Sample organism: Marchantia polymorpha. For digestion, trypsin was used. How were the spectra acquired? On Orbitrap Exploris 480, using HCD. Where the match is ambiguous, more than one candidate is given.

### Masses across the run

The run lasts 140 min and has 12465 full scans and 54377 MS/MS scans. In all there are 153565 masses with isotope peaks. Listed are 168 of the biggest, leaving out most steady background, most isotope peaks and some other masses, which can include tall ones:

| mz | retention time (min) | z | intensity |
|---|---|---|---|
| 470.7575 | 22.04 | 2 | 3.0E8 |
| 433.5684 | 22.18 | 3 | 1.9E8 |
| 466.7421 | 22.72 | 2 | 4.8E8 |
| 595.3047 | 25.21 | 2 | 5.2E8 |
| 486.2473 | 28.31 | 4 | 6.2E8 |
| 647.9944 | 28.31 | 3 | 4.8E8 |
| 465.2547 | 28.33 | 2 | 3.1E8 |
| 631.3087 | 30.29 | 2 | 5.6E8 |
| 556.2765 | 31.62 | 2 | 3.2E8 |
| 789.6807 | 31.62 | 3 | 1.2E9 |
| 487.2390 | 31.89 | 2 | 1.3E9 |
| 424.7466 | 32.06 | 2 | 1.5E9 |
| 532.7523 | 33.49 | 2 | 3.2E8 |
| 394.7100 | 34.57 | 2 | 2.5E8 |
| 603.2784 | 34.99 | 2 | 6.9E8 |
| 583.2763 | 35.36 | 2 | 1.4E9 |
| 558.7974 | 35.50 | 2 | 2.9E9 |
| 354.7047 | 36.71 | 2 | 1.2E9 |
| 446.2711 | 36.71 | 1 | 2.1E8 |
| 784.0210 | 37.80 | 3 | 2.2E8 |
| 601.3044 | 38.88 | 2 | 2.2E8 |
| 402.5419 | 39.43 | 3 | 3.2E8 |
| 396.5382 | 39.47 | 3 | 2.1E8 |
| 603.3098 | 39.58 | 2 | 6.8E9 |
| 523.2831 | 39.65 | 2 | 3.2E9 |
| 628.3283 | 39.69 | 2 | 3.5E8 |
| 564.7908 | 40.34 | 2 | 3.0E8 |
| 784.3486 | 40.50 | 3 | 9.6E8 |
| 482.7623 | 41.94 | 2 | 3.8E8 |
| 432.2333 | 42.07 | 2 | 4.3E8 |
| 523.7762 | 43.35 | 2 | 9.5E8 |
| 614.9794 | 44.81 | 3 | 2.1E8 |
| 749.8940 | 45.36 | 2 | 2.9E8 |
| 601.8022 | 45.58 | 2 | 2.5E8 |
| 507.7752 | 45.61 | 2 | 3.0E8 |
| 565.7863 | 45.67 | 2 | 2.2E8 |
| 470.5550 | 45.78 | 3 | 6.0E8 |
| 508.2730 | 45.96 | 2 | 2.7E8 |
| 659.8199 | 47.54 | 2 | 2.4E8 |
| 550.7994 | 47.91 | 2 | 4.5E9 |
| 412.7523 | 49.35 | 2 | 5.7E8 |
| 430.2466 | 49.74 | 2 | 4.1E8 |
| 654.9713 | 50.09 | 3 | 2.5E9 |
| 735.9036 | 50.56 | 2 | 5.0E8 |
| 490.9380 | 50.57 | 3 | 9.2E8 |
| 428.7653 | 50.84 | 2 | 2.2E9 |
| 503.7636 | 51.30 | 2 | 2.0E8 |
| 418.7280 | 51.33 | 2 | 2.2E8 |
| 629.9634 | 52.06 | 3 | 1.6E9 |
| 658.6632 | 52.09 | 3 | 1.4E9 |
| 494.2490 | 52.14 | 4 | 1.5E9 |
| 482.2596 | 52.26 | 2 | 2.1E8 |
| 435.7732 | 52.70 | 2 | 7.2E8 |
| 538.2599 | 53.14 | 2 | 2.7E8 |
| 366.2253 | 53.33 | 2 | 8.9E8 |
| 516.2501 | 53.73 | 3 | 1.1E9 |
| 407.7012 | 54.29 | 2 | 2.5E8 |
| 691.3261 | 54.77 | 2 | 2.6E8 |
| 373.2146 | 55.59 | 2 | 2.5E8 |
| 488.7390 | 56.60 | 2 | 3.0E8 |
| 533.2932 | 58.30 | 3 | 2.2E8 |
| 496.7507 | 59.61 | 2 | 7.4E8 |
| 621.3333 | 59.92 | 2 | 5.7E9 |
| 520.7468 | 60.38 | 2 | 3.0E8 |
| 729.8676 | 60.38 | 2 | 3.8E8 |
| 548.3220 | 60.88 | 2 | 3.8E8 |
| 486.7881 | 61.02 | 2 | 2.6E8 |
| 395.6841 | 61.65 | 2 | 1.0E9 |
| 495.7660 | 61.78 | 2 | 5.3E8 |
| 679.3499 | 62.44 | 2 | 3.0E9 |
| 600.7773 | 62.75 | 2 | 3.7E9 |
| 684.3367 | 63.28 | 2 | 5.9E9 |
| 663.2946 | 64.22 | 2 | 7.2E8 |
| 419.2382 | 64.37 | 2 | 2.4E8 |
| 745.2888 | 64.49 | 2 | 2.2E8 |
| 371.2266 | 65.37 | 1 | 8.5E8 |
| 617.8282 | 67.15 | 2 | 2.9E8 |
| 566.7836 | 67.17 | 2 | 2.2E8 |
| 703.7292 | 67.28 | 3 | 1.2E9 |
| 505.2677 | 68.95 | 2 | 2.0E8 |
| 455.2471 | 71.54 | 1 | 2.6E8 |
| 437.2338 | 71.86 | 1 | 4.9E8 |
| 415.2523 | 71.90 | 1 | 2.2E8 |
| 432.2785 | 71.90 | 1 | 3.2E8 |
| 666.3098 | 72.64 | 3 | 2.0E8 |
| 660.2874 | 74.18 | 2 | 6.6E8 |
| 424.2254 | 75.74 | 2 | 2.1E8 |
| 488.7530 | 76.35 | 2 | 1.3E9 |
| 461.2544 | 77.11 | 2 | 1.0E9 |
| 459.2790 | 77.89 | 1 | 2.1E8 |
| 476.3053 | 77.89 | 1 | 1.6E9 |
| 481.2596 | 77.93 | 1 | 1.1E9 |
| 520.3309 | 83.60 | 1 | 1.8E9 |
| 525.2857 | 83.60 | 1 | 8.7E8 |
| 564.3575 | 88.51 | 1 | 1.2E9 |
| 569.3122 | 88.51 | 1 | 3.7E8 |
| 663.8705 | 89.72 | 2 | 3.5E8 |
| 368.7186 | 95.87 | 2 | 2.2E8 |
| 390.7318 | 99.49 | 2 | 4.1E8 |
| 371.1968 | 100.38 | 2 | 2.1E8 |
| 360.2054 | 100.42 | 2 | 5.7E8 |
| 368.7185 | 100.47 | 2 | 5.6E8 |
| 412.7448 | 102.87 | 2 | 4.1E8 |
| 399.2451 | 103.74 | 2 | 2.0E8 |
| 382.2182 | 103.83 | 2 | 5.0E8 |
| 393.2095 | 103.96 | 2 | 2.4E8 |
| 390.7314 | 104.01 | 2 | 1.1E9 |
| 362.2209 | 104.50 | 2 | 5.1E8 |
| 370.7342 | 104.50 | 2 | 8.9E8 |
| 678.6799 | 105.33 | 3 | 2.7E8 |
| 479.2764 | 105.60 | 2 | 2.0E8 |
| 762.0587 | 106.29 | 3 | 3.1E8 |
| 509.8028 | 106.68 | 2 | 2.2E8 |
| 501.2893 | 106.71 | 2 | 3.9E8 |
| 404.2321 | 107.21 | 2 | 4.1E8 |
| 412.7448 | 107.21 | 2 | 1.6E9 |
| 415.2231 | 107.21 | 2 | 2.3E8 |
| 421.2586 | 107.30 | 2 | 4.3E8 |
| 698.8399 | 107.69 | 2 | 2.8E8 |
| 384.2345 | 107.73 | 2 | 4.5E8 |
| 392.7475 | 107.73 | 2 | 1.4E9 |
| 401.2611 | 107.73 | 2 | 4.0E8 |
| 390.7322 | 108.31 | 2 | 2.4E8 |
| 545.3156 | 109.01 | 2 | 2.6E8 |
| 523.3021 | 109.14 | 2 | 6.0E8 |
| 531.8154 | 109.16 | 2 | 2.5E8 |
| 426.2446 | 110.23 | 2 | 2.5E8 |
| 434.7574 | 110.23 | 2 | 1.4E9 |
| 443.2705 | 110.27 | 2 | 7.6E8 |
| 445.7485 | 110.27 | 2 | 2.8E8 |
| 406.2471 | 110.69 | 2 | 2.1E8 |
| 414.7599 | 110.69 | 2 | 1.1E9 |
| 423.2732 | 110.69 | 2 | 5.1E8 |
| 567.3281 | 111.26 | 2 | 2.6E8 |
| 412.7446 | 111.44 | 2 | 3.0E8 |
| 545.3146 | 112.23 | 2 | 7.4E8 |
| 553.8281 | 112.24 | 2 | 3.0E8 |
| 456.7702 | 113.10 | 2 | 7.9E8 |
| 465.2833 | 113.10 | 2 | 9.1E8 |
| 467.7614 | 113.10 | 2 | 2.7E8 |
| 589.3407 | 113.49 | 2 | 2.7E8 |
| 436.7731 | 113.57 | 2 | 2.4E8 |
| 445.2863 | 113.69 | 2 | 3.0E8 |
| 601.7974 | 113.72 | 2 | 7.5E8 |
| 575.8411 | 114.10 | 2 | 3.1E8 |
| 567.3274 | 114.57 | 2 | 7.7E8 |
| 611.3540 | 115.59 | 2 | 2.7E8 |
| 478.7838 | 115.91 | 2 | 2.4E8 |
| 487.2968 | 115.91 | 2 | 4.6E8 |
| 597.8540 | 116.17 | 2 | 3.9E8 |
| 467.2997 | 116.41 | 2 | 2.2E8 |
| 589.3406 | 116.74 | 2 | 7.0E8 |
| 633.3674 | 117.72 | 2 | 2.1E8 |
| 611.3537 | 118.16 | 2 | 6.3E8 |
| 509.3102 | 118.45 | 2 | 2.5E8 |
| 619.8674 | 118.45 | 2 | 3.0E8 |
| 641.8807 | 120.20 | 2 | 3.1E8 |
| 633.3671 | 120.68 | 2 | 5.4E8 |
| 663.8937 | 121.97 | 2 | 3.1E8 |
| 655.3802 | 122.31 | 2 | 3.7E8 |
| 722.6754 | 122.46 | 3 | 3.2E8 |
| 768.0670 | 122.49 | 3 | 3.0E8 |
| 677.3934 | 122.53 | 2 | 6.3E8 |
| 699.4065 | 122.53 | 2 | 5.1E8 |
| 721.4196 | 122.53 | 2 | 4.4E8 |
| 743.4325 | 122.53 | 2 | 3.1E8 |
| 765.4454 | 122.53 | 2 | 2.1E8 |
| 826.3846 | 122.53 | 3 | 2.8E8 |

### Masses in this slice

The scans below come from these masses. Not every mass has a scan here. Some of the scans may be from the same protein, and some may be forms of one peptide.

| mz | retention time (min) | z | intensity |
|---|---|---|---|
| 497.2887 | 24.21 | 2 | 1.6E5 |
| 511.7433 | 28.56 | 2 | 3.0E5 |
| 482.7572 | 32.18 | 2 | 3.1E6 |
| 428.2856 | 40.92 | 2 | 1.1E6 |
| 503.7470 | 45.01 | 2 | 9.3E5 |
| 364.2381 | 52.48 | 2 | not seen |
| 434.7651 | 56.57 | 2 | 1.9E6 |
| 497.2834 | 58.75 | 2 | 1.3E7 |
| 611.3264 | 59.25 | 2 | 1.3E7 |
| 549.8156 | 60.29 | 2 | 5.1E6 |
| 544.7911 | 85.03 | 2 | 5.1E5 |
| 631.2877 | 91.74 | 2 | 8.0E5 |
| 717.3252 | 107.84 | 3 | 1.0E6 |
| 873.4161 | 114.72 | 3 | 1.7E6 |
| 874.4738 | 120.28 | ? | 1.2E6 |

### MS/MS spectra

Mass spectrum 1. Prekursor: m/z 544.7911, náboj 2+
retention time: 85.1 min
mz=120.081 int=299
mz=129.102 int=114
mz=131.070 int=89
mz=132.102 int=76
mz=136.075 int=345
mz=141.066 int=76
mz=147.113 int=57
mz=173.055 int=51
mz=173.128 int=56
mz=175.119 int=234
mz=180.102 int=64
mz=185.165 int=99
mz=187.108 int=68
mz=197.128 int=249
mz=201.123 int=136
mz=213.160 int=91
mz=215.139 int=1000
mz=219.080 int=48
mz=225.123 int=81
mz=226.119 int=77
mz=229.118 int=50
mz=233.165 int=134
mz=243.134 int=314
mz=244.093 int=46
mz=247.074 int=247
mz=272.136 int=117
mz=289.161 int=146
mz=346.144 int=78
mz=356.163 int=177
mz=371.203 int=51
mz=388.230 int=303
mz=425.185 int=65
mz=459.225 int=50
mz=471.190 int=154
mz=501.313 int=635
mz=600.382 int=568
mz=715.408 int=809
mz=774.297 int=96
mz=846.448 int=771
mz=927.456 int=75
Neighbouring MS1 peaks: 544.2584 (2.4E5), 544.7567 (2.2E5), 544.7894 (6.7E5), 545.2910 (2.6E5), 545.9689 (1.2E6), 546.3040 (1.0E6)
Match: ELMDVLVNR
Estimated confidence: 0.99
Assigned peaks:
y1	175.12
int VL-CO	185.17
int VL	213.16
a2	215.14
int MD-CO	219.08
b2-H2O	225.12
b2	243.13
int MD	247.07
y2-NH3	272.14
y2	289.16
int MDV	346.14
b3-H2O	356.16
y3-NH3	371.20
y3	388.23
int LMDV	459.23
b4-H2O	471.19
y4	501.31
y5	600.38
y6	715.41
y7	846.45

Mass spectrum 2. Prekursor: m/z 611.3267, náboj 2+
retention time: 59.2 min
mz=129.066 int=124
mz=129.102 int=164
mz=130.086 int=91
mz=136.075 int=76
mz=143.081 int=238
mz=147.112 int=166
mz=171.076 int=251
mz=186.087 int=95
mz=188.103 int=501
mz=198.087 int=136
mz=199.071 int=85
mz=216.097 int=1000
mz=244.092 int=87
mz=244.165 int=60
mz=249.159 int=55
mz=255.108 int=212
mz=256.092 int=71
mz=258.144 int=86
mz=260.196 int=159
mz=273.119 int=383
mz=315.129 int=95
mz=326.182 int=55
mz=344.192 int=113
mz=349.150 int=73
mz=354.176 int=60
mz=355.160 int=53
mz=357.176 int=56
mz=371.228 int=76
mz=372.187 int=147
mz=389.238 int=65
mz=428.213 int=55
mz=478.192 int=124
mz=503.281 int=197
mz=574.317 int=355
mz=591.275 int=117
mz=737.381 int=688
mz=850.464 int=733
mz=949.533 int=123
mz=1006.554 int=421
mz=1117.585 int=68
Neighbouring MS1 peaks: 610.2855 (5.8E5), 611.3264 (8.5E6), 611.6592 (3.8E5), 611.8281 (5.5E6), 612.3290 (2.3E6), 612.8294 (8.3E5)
Match: NTGVIYANELK
Estimated confidence: 0.99
Assigned peaks:
y1-H2O	129.10
y1-NH3	130.09
imm Y	136.08
y1	147.11
int AN	186.09
a2	188.10
b2-H2O	198.09
b2-NH3	199.07
b2	216.10
int NE	244.09
b3-H2O	255.11
b3-NH3	256.09
int TGV	258.14
y2	260.20
b3	273.12
int ANE	315.13
a4	344.19
int YAN	349.15
b4-H2O	354.18
b4-NH3	355.16
int NEL	357.18
y3-H2O	371.23
b4	372.19
y3	389.24
int ANEL	428.21
int YANE	478.19
y4	503.28
y5	574.32
y6	737.38
y7	850.46
y8	949.53
y9	1006.55

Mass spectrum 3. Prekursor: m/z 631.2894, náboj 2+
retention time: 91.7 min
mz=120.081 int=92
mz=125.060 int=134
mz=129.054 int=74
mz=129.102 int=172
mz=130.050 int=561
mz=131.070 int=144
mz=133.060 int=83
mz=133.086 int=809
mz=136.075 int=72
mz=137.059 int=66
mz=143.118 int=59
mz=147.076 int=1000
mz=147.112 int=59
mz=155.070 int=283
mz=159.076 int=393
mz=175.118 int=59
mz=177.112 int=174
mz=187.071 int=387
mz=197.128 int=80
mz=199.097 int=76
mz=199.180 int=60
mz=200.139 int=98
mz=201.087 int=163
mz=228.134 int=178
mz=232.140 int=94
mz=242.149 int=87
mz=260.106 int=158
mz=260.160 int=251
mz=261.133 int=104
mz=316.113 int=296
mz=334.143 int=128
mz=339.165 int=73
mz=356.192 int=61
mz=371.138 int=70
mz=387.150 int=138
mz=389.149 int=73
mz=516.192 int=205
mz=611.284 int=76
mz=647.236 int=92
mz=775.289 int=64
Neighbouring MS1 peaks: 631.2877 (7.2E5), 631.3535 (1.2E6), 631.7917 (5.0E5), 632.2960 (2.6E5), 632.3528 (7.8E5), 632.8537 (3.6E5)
Match: DAEAEMQLNIQ
Estimated confidence: 0.99
Assigned peaks:
y1-NH3	130.05
y1	147.08
a2	159.08
b2	187.07
int LN-CO	200.14
int AE	201.09
int LN	228.13
y2-H2O	242.15
int MQ	260.11
y2	260.16
b3	316.11
y3-H2O	356.19
int EMQ-H2O	371.14
b4	387.15
int EMQ	389.15
b5	516.19
b6	647.24
b7	775.29

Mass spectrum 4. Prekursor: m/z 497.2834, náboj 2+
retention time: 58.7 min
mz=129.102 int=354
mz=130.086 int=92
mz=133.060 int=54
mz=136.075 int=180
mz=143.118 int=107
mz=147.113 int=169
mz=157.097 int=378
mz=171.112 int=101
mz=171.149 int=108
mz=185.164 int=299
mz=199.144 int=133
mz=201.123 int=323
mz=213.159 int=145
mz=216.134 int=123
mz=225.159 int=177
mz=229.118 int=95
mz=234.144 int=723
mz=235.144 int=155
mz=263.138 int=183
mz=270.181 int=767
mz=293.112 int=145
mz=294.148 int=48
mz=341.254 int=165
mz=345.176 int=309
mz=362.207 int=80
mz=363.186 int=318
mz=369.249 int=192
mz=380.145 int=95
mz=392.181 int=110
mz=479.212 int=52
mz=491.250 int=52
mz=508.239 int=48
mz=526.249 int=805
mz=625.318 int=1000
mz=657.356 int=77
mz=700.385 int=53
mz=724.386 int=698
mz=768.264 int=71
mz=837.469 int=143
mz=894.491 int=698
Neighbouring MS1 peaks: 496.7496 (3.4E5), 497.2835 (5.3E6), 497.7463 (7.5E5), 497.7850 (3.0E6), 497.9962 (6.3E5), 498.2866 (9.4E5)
Match: VGLVVYESK
Estimated confidence: 0.99
Assigned peaks:
a2	129.10
y1-NH3	130.09
imm Y	136.08
int GL-CO	143.12
y1	147.11
b2	157.10
int GL	171.11
int VV-CO	171.15
int LV-CO	185.16
int VV	199.14
int LV	213.16
y2-H2O	216.13
y2	234.14
int VY-CO	235.14
int VY	263.14
b3	270.18
int YE	293.11
a4	341.25
y3-H2O	345.18
int VVY	362.21
y3	363.19
b4	369.25
int YES	380.15
int VYE	392.18
int VYES	479.21
int VVYE	491.25
y4-H2O	508.24
y4	526.25
y5	625.32
y6	724.39
y7	837.47
y8	894.49

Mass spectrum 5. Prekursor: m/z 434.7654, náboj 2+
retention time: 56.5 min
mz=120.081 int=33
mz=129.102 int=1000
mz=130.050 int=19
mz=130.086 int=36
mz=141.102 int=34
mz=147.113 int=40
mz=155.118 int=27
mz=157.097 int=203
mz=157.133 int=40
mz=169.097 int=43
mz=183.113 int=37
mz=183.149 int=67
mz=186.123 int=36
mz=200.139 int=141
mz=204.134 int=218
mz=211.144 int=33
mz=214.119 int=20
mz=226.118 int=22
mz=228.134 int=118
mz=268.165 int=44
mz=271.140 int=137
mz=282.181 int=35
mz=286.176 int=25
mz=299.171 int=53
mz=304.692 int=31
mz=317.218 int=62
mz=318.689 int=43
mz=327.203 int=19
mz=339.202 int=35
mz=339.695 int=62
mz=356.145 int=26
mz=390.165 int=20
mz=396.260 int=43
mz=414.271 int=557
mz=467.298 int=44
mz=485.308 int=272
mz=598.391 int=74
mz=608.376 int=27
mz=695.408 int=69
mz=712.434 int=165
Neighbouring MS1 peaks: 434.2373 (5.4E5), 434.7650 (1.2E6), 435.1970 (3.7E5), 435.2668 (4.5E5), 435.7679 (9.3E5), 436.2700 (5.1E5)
Match: GVNLAPLGK
Estimated confidence: 0.99
Assigned peaks:
a2	129.10
y1-NH3	130.09
int AP-CO	141.10
y1	147.11
b2	157.10
int AP	169.10
int PL-CO	183.15
y2-H2O	186.12
int NL-CO	200.14
y2	204.13
int PL	211.14
int VN	214.12
int NL	228.13
int PLG	268.17
b3	271.14
int LAP	282.18
int NLA	299.17
y3	317.22
int VNL	327.20
int APLG	339.20
y4-H2O	396.26
y4	414.27
y5	485.31
y6	598.39
y7-NH3	695.41
y7	712.43

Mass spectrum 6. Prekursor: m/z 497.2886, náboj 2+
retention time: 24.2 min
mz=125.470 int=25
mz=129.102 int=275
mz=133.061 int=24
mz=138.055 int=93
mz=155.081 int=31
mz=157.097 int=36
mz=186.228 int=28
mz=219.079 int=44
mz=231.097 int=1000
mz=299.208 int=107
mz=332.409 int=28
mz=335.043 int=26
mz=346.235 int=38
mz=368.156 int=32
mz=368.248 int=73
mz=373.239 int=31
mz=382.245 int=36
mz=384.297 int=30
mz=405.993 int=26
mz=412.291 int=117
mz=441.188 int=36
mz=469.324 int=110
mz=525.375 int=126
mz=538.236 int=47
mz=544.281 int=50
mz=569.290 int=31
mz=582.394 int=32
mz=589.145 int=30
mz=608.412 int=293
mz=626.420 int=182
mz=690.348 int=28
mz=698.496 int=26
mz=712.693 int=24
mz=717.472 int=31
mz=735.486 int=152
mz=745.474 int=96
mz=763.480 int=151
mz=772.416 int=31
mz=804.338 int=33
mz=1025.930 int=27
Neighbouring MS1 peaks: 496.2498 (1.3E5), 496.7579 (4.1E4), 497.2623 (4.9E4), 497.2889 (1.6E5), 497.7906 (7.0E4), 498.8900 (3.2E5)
Match: unassigned

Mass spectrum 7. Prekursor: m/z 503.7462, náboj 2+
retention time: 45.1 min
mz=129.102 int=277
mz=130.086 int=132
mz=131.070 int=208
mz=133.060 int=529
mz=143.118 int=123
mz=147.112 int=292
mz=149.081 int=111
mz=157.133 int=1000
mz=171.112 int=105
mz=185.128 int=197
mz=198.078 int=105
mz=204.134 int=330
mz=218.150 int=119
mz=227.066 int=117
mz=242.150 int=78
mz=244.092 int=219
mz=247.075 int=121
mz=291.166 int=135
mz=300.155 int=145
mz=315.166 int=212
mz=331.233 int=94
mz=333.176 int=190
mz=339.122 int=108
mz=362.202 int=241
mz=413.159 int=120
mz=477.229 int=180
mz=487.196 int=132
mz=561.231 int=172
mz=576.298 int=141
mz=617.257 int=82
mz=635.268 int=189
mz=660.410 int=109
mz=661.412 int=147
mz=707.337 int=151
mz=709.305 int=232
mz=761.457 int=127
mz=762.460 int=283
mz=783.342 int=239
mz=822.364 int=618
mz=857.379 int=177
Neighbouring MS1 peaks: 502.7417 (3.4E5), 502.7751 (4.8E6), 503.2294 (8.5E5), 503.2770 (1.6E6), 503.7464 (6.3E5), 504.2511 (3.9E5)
Match: AIDMVDAGSK
Estimated confidence: 0.99
Assigned peaks:
y1-H2O	129.10
y1-NH3	130.09
y1	147.11
a2	157.13
b2	185.13
int DAG	244.09
y3	291.17
b3	300.16
y4	362.20
y5	477.23
y6	576.30
y7	707.34
y8	822.36

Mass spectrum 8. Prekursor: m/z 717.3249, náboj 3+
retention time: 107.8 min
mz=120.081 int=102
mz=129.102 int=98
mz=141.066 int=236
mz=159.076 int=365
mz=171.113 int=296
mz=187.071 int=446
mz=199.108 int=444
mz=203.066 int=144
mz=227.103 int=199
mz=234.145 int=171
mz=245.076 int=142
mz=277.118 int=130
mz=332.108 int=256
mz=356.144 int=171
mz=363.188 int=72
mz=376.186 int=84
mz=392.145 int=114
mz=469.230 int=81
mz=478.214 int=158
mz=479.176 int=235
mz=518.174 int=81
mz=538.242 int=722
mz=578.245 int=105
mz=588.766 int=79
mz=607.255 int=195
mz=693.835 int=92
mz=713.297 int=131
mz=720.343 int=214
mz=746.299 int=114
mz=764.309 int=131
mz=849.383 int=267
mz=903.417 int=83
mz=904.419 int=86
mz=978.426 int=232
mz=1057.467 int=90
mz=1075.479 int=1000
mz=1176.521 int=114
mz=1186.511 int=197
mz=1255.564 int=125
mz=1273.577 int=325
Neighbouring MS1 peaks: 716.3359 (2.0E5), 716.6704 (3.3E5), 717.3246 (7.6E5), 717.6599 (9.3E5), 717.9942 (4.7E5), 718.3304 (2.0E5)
Match: GESDEFVLPTPEELEDESK
Estimated confidence: 0.99
Assigned peaks:
imm F	120.08
y1-H2O	129.10
a2	159.08
int PT-CO	171.11
b2	187.07
int PT	199.11
int SD	203.07
int PE	227.10
y2	234.15
int DE	245.08
int EF	277.12
int ESD	332.11
int PEE	356.14
y3	363.19
int EFV	376.19
int DEF	392.15
int PEEL	469.23
y4	478.21
int SDEF	479.18
b5	518.17
y9++	538.24
y10++	588.77
y5	607.26
y12++	693.84
int PEELED	713.30
y6	720.34
b7-H2O	746.30
b7	764.31
y7	849.38
y8	978.43
prec++	1075.48
y10	1176.52
y11-H2O	1255.56
y11	1273.58

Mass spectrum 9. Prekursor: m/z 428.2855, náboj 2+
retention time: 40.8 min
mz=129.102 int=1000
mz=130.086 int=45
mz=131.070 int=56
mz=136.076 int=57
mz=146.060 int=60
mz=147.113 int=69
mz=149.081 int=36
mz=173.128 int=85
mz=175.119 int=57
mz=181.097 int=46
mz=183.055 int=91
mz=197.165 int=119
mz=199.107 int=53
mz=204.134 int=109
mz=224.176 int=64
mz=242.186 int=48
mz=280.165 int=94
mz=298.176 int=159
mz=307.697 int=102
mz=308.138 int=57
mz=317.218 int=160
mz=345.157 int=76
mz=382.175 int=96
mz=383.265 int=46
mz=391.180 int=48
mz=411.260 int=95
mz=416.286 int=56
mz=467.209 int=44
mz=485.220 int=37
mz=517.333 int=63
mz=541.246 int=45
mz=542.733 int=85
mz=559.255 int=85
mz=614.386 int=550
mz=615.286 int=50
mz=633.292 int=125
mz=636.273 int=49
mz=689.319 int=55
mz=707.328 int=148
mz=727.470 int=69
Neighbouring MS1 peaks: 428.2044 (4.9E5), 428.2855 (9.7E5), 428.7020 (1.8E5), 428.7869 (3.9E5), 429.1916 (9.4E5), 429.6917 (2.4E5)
Match: KLPTVLGK
Estimated confidence: 0.99
Assigned peaks:
y1-H2O	129.10
y1-NH3	130.09
y1	147.11
y2	204.13
b2-H2O	224.18
b2	242.19
int PTV-H2O	280.17
int PTV	298.18
y6++	307.70
y3	317.22
int LPTV	411.26
y4	416.29
y5	517.33
y6	614.39
y7	727.47

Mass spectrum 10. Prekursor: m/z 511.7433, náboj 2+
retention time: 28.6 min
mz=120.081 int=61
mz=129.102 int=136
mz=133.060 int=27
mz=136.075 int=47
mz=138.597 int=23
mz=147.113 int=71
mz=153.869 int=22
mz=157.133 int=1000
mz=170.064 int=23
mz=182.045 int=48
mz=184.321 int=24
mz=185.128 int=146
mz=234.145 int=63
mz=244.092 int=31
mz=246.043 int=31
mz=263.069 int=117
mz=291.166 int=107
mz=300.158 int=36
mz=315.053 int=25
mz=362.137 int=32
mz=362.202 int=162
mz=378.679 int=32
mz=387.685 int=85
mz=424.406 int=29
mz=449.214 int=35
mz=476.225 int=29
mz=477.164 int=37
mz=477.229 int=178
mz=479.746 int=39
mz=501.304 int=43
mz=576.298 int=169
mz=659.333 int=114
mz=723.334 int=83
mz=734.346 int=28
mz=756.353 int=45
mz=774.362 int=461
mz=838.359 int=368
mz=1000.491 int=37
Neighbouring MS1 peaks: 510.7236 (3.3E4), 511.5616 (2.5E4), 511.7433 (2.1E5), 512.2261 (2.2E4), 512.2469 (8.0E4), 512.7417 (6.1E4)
Against scan 7, the neutral mass is about 15.99 Da heavier. The peaks in common include scan 7's b2, b3, y1, y3, y4, y5 and y6. Moved by the same mass: scan 7's y7 to 723.33, y8 to 838.36.
Match: AIDM[Oxidation]VDAGSK
Estimated confidence: 0.99
Assigned peaks:
y1-H2O	129.10
y1	147.11
a2	157.13
b2	185.13
y2	234.15
int DAG	244.09
int DM[Oxidation]	263.07
y3	291.17
b3	300.16
int DM[Oxidation]V	362.14
y4	362.20
y9++	476.23
int DM[Oxidation]VD	477.16
y5	477.23
prec-CH4SO++	479.75
y6	576.30
y7-CH4SO	659.33
y7	723.33
y8-CH4SO	774.36
y8	838.36

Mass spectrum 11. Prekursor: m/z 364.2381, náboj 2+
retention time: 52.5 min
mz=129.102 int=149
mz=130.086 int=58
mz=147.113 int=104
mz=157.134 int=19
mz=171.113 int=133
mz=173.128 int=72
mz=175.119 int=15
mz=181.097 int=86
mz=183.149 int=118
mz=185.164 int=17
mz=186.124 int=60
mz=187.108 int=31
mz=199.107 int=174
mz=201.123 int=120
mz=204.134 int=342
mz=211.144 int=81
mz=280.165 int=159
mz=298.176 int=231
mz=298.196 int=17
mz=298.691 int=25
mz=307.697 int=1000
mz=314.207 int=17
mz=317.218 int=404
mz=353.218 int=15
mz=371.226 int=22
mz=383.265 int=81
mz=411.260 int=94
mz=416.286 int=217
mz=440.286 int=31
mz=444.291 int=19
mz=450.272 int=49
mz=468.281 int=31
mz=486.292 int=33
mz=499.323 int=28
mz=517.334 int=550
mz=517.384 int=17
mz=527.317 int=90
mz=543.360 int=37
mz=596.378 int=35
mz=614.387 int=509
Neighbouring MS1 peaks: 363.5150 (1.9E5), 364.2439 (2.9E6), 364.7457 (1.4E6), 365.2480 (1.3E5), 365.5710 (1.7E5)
Against scan 9, the neutral mass is about 128.09 Da lighter. Recurring here: scan 9's y1, y2, y3, y4, y5, y6 and y6++.
Match: LPTVLGK
Estimated confidence: 0.99
Assigned peaks:
y1-H2O	129.10
y1-NH3	130.09
y1	147.11
int LG	171.11
int TV-CO	173.13
int PT-H2O	181.10
a2	183.15
y2-H2O	186.12
y2-NH3	187.11
int PT	199.11
int TV	201.12
y2	204.13
b2	211.14
int PTV-H2O	280.17
int PTV	298.18
y6-H2O++	298.69
y6++	307.70
int TVL	314.21
y3	317.22
int TVLG	371.23
a4	383.27
b4	411.26
y4	416.29
int PTVLG	468.28
y5-H2O	499.32
y5	517.33
y6-H2O	596.38
y6	614.39

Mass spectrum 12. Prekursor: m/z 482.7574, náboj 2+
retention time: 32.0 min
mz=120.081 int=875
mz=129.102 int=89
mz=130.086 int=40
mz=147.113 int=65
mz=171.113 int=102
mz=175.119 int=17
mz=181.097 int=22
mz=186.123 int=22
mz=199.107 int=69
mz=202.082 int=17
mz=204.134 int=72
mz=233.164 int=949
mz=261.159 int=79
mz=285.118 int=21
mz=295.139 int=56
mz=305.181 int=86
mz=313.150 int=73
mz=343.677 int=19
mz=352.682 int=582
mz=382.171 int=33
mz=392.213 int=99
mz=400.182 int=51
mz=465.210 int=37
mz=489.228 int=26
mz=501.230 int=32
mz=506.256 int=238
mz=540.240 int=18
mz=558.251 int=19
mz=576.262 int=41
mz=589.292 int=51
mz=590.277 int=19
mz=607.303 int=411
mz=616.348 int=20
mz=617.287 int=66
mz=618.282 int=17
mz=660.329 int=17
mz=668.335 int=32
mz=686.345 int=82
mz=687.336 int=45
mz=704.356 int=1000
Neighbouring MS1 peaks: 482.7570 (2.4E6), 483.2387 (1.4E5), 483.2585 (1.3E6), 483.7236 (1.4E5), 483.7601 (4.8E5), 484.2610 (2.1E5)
Match: FIPTNSTGK
Estimated confidence: 0.99
Assigned peaks:
imm F	120.08
y1-H2O	129.10
y1-NH3	130.09
y1	147.11
int PT-CO	171.11
int PT-H2O	181.10
y2-H2O	186.12
int PT	199.11
int NS	202.08
y2	204.13
a2	233.16
b2	261.16
int PTN-H2O	295.14
y3	305.18
int PTN	313.15
y7-H2O++	343.68
y7++	352.68
y4	392.21
int PTNS	400.18
y5-NH3	489.23
int PTNST	501.23
y5	506.26
int PTNSTG	558.25
y6-H2O	589.29
y6-NH3	590.28
y6	607.30
b6	660.33
y7-H2O	686.35
y7-NH3	687.34
y7	704.36

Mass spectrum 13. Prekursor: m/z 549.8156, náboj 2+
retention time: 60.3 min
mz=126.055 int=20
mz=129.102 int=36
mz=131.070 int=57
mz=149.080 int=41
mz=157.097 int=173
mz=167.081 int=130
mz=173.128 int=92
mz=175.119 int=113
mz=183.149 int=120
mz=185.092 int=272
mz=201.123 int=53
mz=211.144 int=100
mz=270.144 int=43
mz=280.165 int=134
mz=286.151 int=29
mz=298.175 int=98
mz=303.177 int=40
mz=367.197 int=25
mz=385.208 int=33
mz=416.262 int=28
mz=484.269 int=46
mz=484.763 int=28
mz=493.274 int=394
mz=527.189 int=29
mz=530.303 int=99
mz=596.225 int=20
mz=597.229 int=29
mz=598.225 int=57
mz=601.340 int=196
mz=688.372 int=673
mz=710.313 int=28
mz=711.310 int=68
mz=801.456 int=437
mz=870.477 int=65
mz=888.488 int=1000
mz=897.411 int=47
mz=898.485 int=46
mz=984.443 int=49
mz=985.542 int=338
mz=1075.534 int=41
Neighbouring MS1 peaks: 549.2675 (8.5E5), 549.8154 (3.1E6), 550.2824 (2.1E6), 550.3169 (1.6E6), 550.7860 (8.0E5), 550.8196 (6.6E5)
Match: IPSLSANIQR
Estimated confidence: 0.99
Assigned peaks:
int PS-CO	157.10
int PS-H2O	167.08
int SL-CO	173.13
y1	175.12
a2	183.15
int PS	185.09
int SL	201.12
b2	211.14
b3-H2O	280.17
y2-NH3	286.15
b3	298.18
y2	303.18
int PSLS	385.21
y3	416.26
y9-H2O++	484.27
y9-NH3++	484.76
y9++	493.27
y4	530.30
y5	601.34
y6	688.37
y7	801.46
y8-H2O	870.48
y8	888.49
y9	985.54

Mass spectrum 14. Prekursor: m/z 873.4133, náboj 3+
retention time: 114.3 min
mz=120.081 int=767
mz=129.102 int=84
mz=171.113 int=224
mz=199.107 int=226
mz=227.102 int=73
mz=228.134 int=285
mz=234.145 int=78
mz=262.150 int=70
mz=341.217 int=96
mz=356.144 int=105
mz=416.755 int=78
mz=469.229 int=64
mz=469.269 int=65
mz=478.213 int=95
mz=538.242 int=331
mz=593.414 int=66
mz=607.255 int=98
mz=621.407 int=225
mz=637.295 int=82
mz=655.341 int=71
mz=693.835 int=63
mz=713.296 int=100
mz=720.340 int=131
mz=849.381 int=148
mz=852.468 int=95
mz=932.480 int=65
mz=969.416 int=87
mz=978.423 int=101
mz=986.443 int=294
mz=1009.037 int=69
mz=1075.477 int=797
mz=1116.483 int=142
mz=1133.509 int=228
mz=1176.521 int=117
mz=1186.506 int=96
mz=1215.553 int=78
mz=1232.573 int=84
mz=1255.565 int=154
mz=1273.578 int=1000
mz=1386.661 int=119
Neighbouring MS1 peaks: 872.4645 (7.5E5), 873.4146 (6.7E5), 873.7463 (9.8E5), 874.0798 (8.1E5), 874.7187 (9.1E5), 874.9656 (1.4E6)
Against scan 8, this peptide measures about 468.27 Da heavier. The peaks in common include that scan's y5, y6, y7, y8, y9++, y10, y11 and y12++. Moved by the same mass: that scan's b2 to 655.34 (b6 here), b5 to 986.44 (b9 here), b7 to 1232.57 (b11 here).
Match: LNIQGESDEFVLPTPEELEDESK
Estimated confidence: 0.99
Assigned peaks:
imm F	120.08
y1-H2O	129.10
int PT-CO	171.11
int PT	199.11
int PE	227.10
b2	228.13
y2	234.15
b3	341.22
int PEE	356.14
int PEEL	469.23
y4	478.21
y9++	538.24
y5	607.26
y11++	637.30
b6	655.34
y12++	693.84
int PEELED	713.30
y6	720.34
y7	849.38
b9-NH3	969.42
y8	978.42
b9	986.44
y9	1075.48
b10-NH3	1116.48
b10	1133.51
y10	1176.52
b11-NH3	1215.55
b11	1232.57
y11-H2O	1255.57
y11	1273.58
y12	1386.66

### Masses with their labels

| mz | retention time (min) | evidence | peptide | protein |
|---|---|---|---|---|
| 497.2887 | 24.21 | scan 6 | unknown | - |
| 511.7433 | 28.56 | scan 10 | AIDM[Oxidation]VDAGSK | 3'-phosphate/5'-hydroxy nucleic acid ligase (A0A176WT43) |
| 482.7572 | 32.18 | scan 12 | FIPTNSTGK | 3'-phosphate/5'-hydroxy nucleic acid ligase (A0A176WT43) |
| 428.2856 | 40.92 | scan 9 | KLPTVLGK | 3'-phosphate/5'-hydroxy nucleic acid ligase (A0A176WT43) |
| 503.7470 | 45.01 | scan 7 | AIDMVDAGSK | 3'-phosphate/5'-hydroxy nucleic acid ligase (A0A176WT43) |
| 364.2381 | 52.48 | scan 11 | LPTVLGK | 3'-phosphate/5'-hydroxy nucleic acid ligase (A0A176WT43) |
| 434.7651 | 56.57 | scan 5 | GVNLAPLGK | 3'-phosphate/5'-hydroxy nucleic acid ligase (A0A176WT43) |
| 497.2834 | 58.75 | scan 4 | VGLVVYESK | 3'-phosphate/5'-hydroxy nucleic acid ligase (A0A176WT43) |
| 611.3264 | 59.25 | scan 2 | NTGVIYANELK | 3'-phosphate/5'-hydroxy nucleic acid ligase (A0A176WT43) |
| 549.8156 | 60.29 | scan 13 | IPSLSANIQR | 3'-phosphate/5'-hydroxy nucleic acid ligase (A0A176WT43) |
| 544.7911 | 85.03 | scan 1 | ELMDVLVNR | 3'-phosphate/5'-hydroxy nucleic acid ligase (A0A176WT43) |
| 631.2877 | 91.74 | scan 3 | DAEAEMQLNIQ | 3'-phosphate/5'-hydroxy nucleic acid ligase (A0A176WT43) |
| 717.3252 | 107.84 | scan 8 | GESDEFVLPTPEELEDESK | 3'-phosphate/5'-hydroxy nucleic acid ligase (A0A176WT43) |
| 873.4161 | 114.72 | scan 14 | LNIQGESDEFVLPTPEELEDESK | 3'-phosphate/5'-hydroxy nucleic acid ligase (A0A176WT43) |
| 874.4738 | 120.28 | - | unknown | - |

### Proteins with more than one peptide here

- Scans 1, 2, 3, 4, 5, 7, 8, 9, 10, 11, 12, 13 and 14: 12 peptides of 3'-phosphate/5'-hydroxy nucleic acid ligase (AXG93_93s1330, A0A176WT43). These scans cover residues 115-123, 268-297, 389-406, 410-418, 474-484, 488-497, 512-519 and 566-575 of its 1488 residues.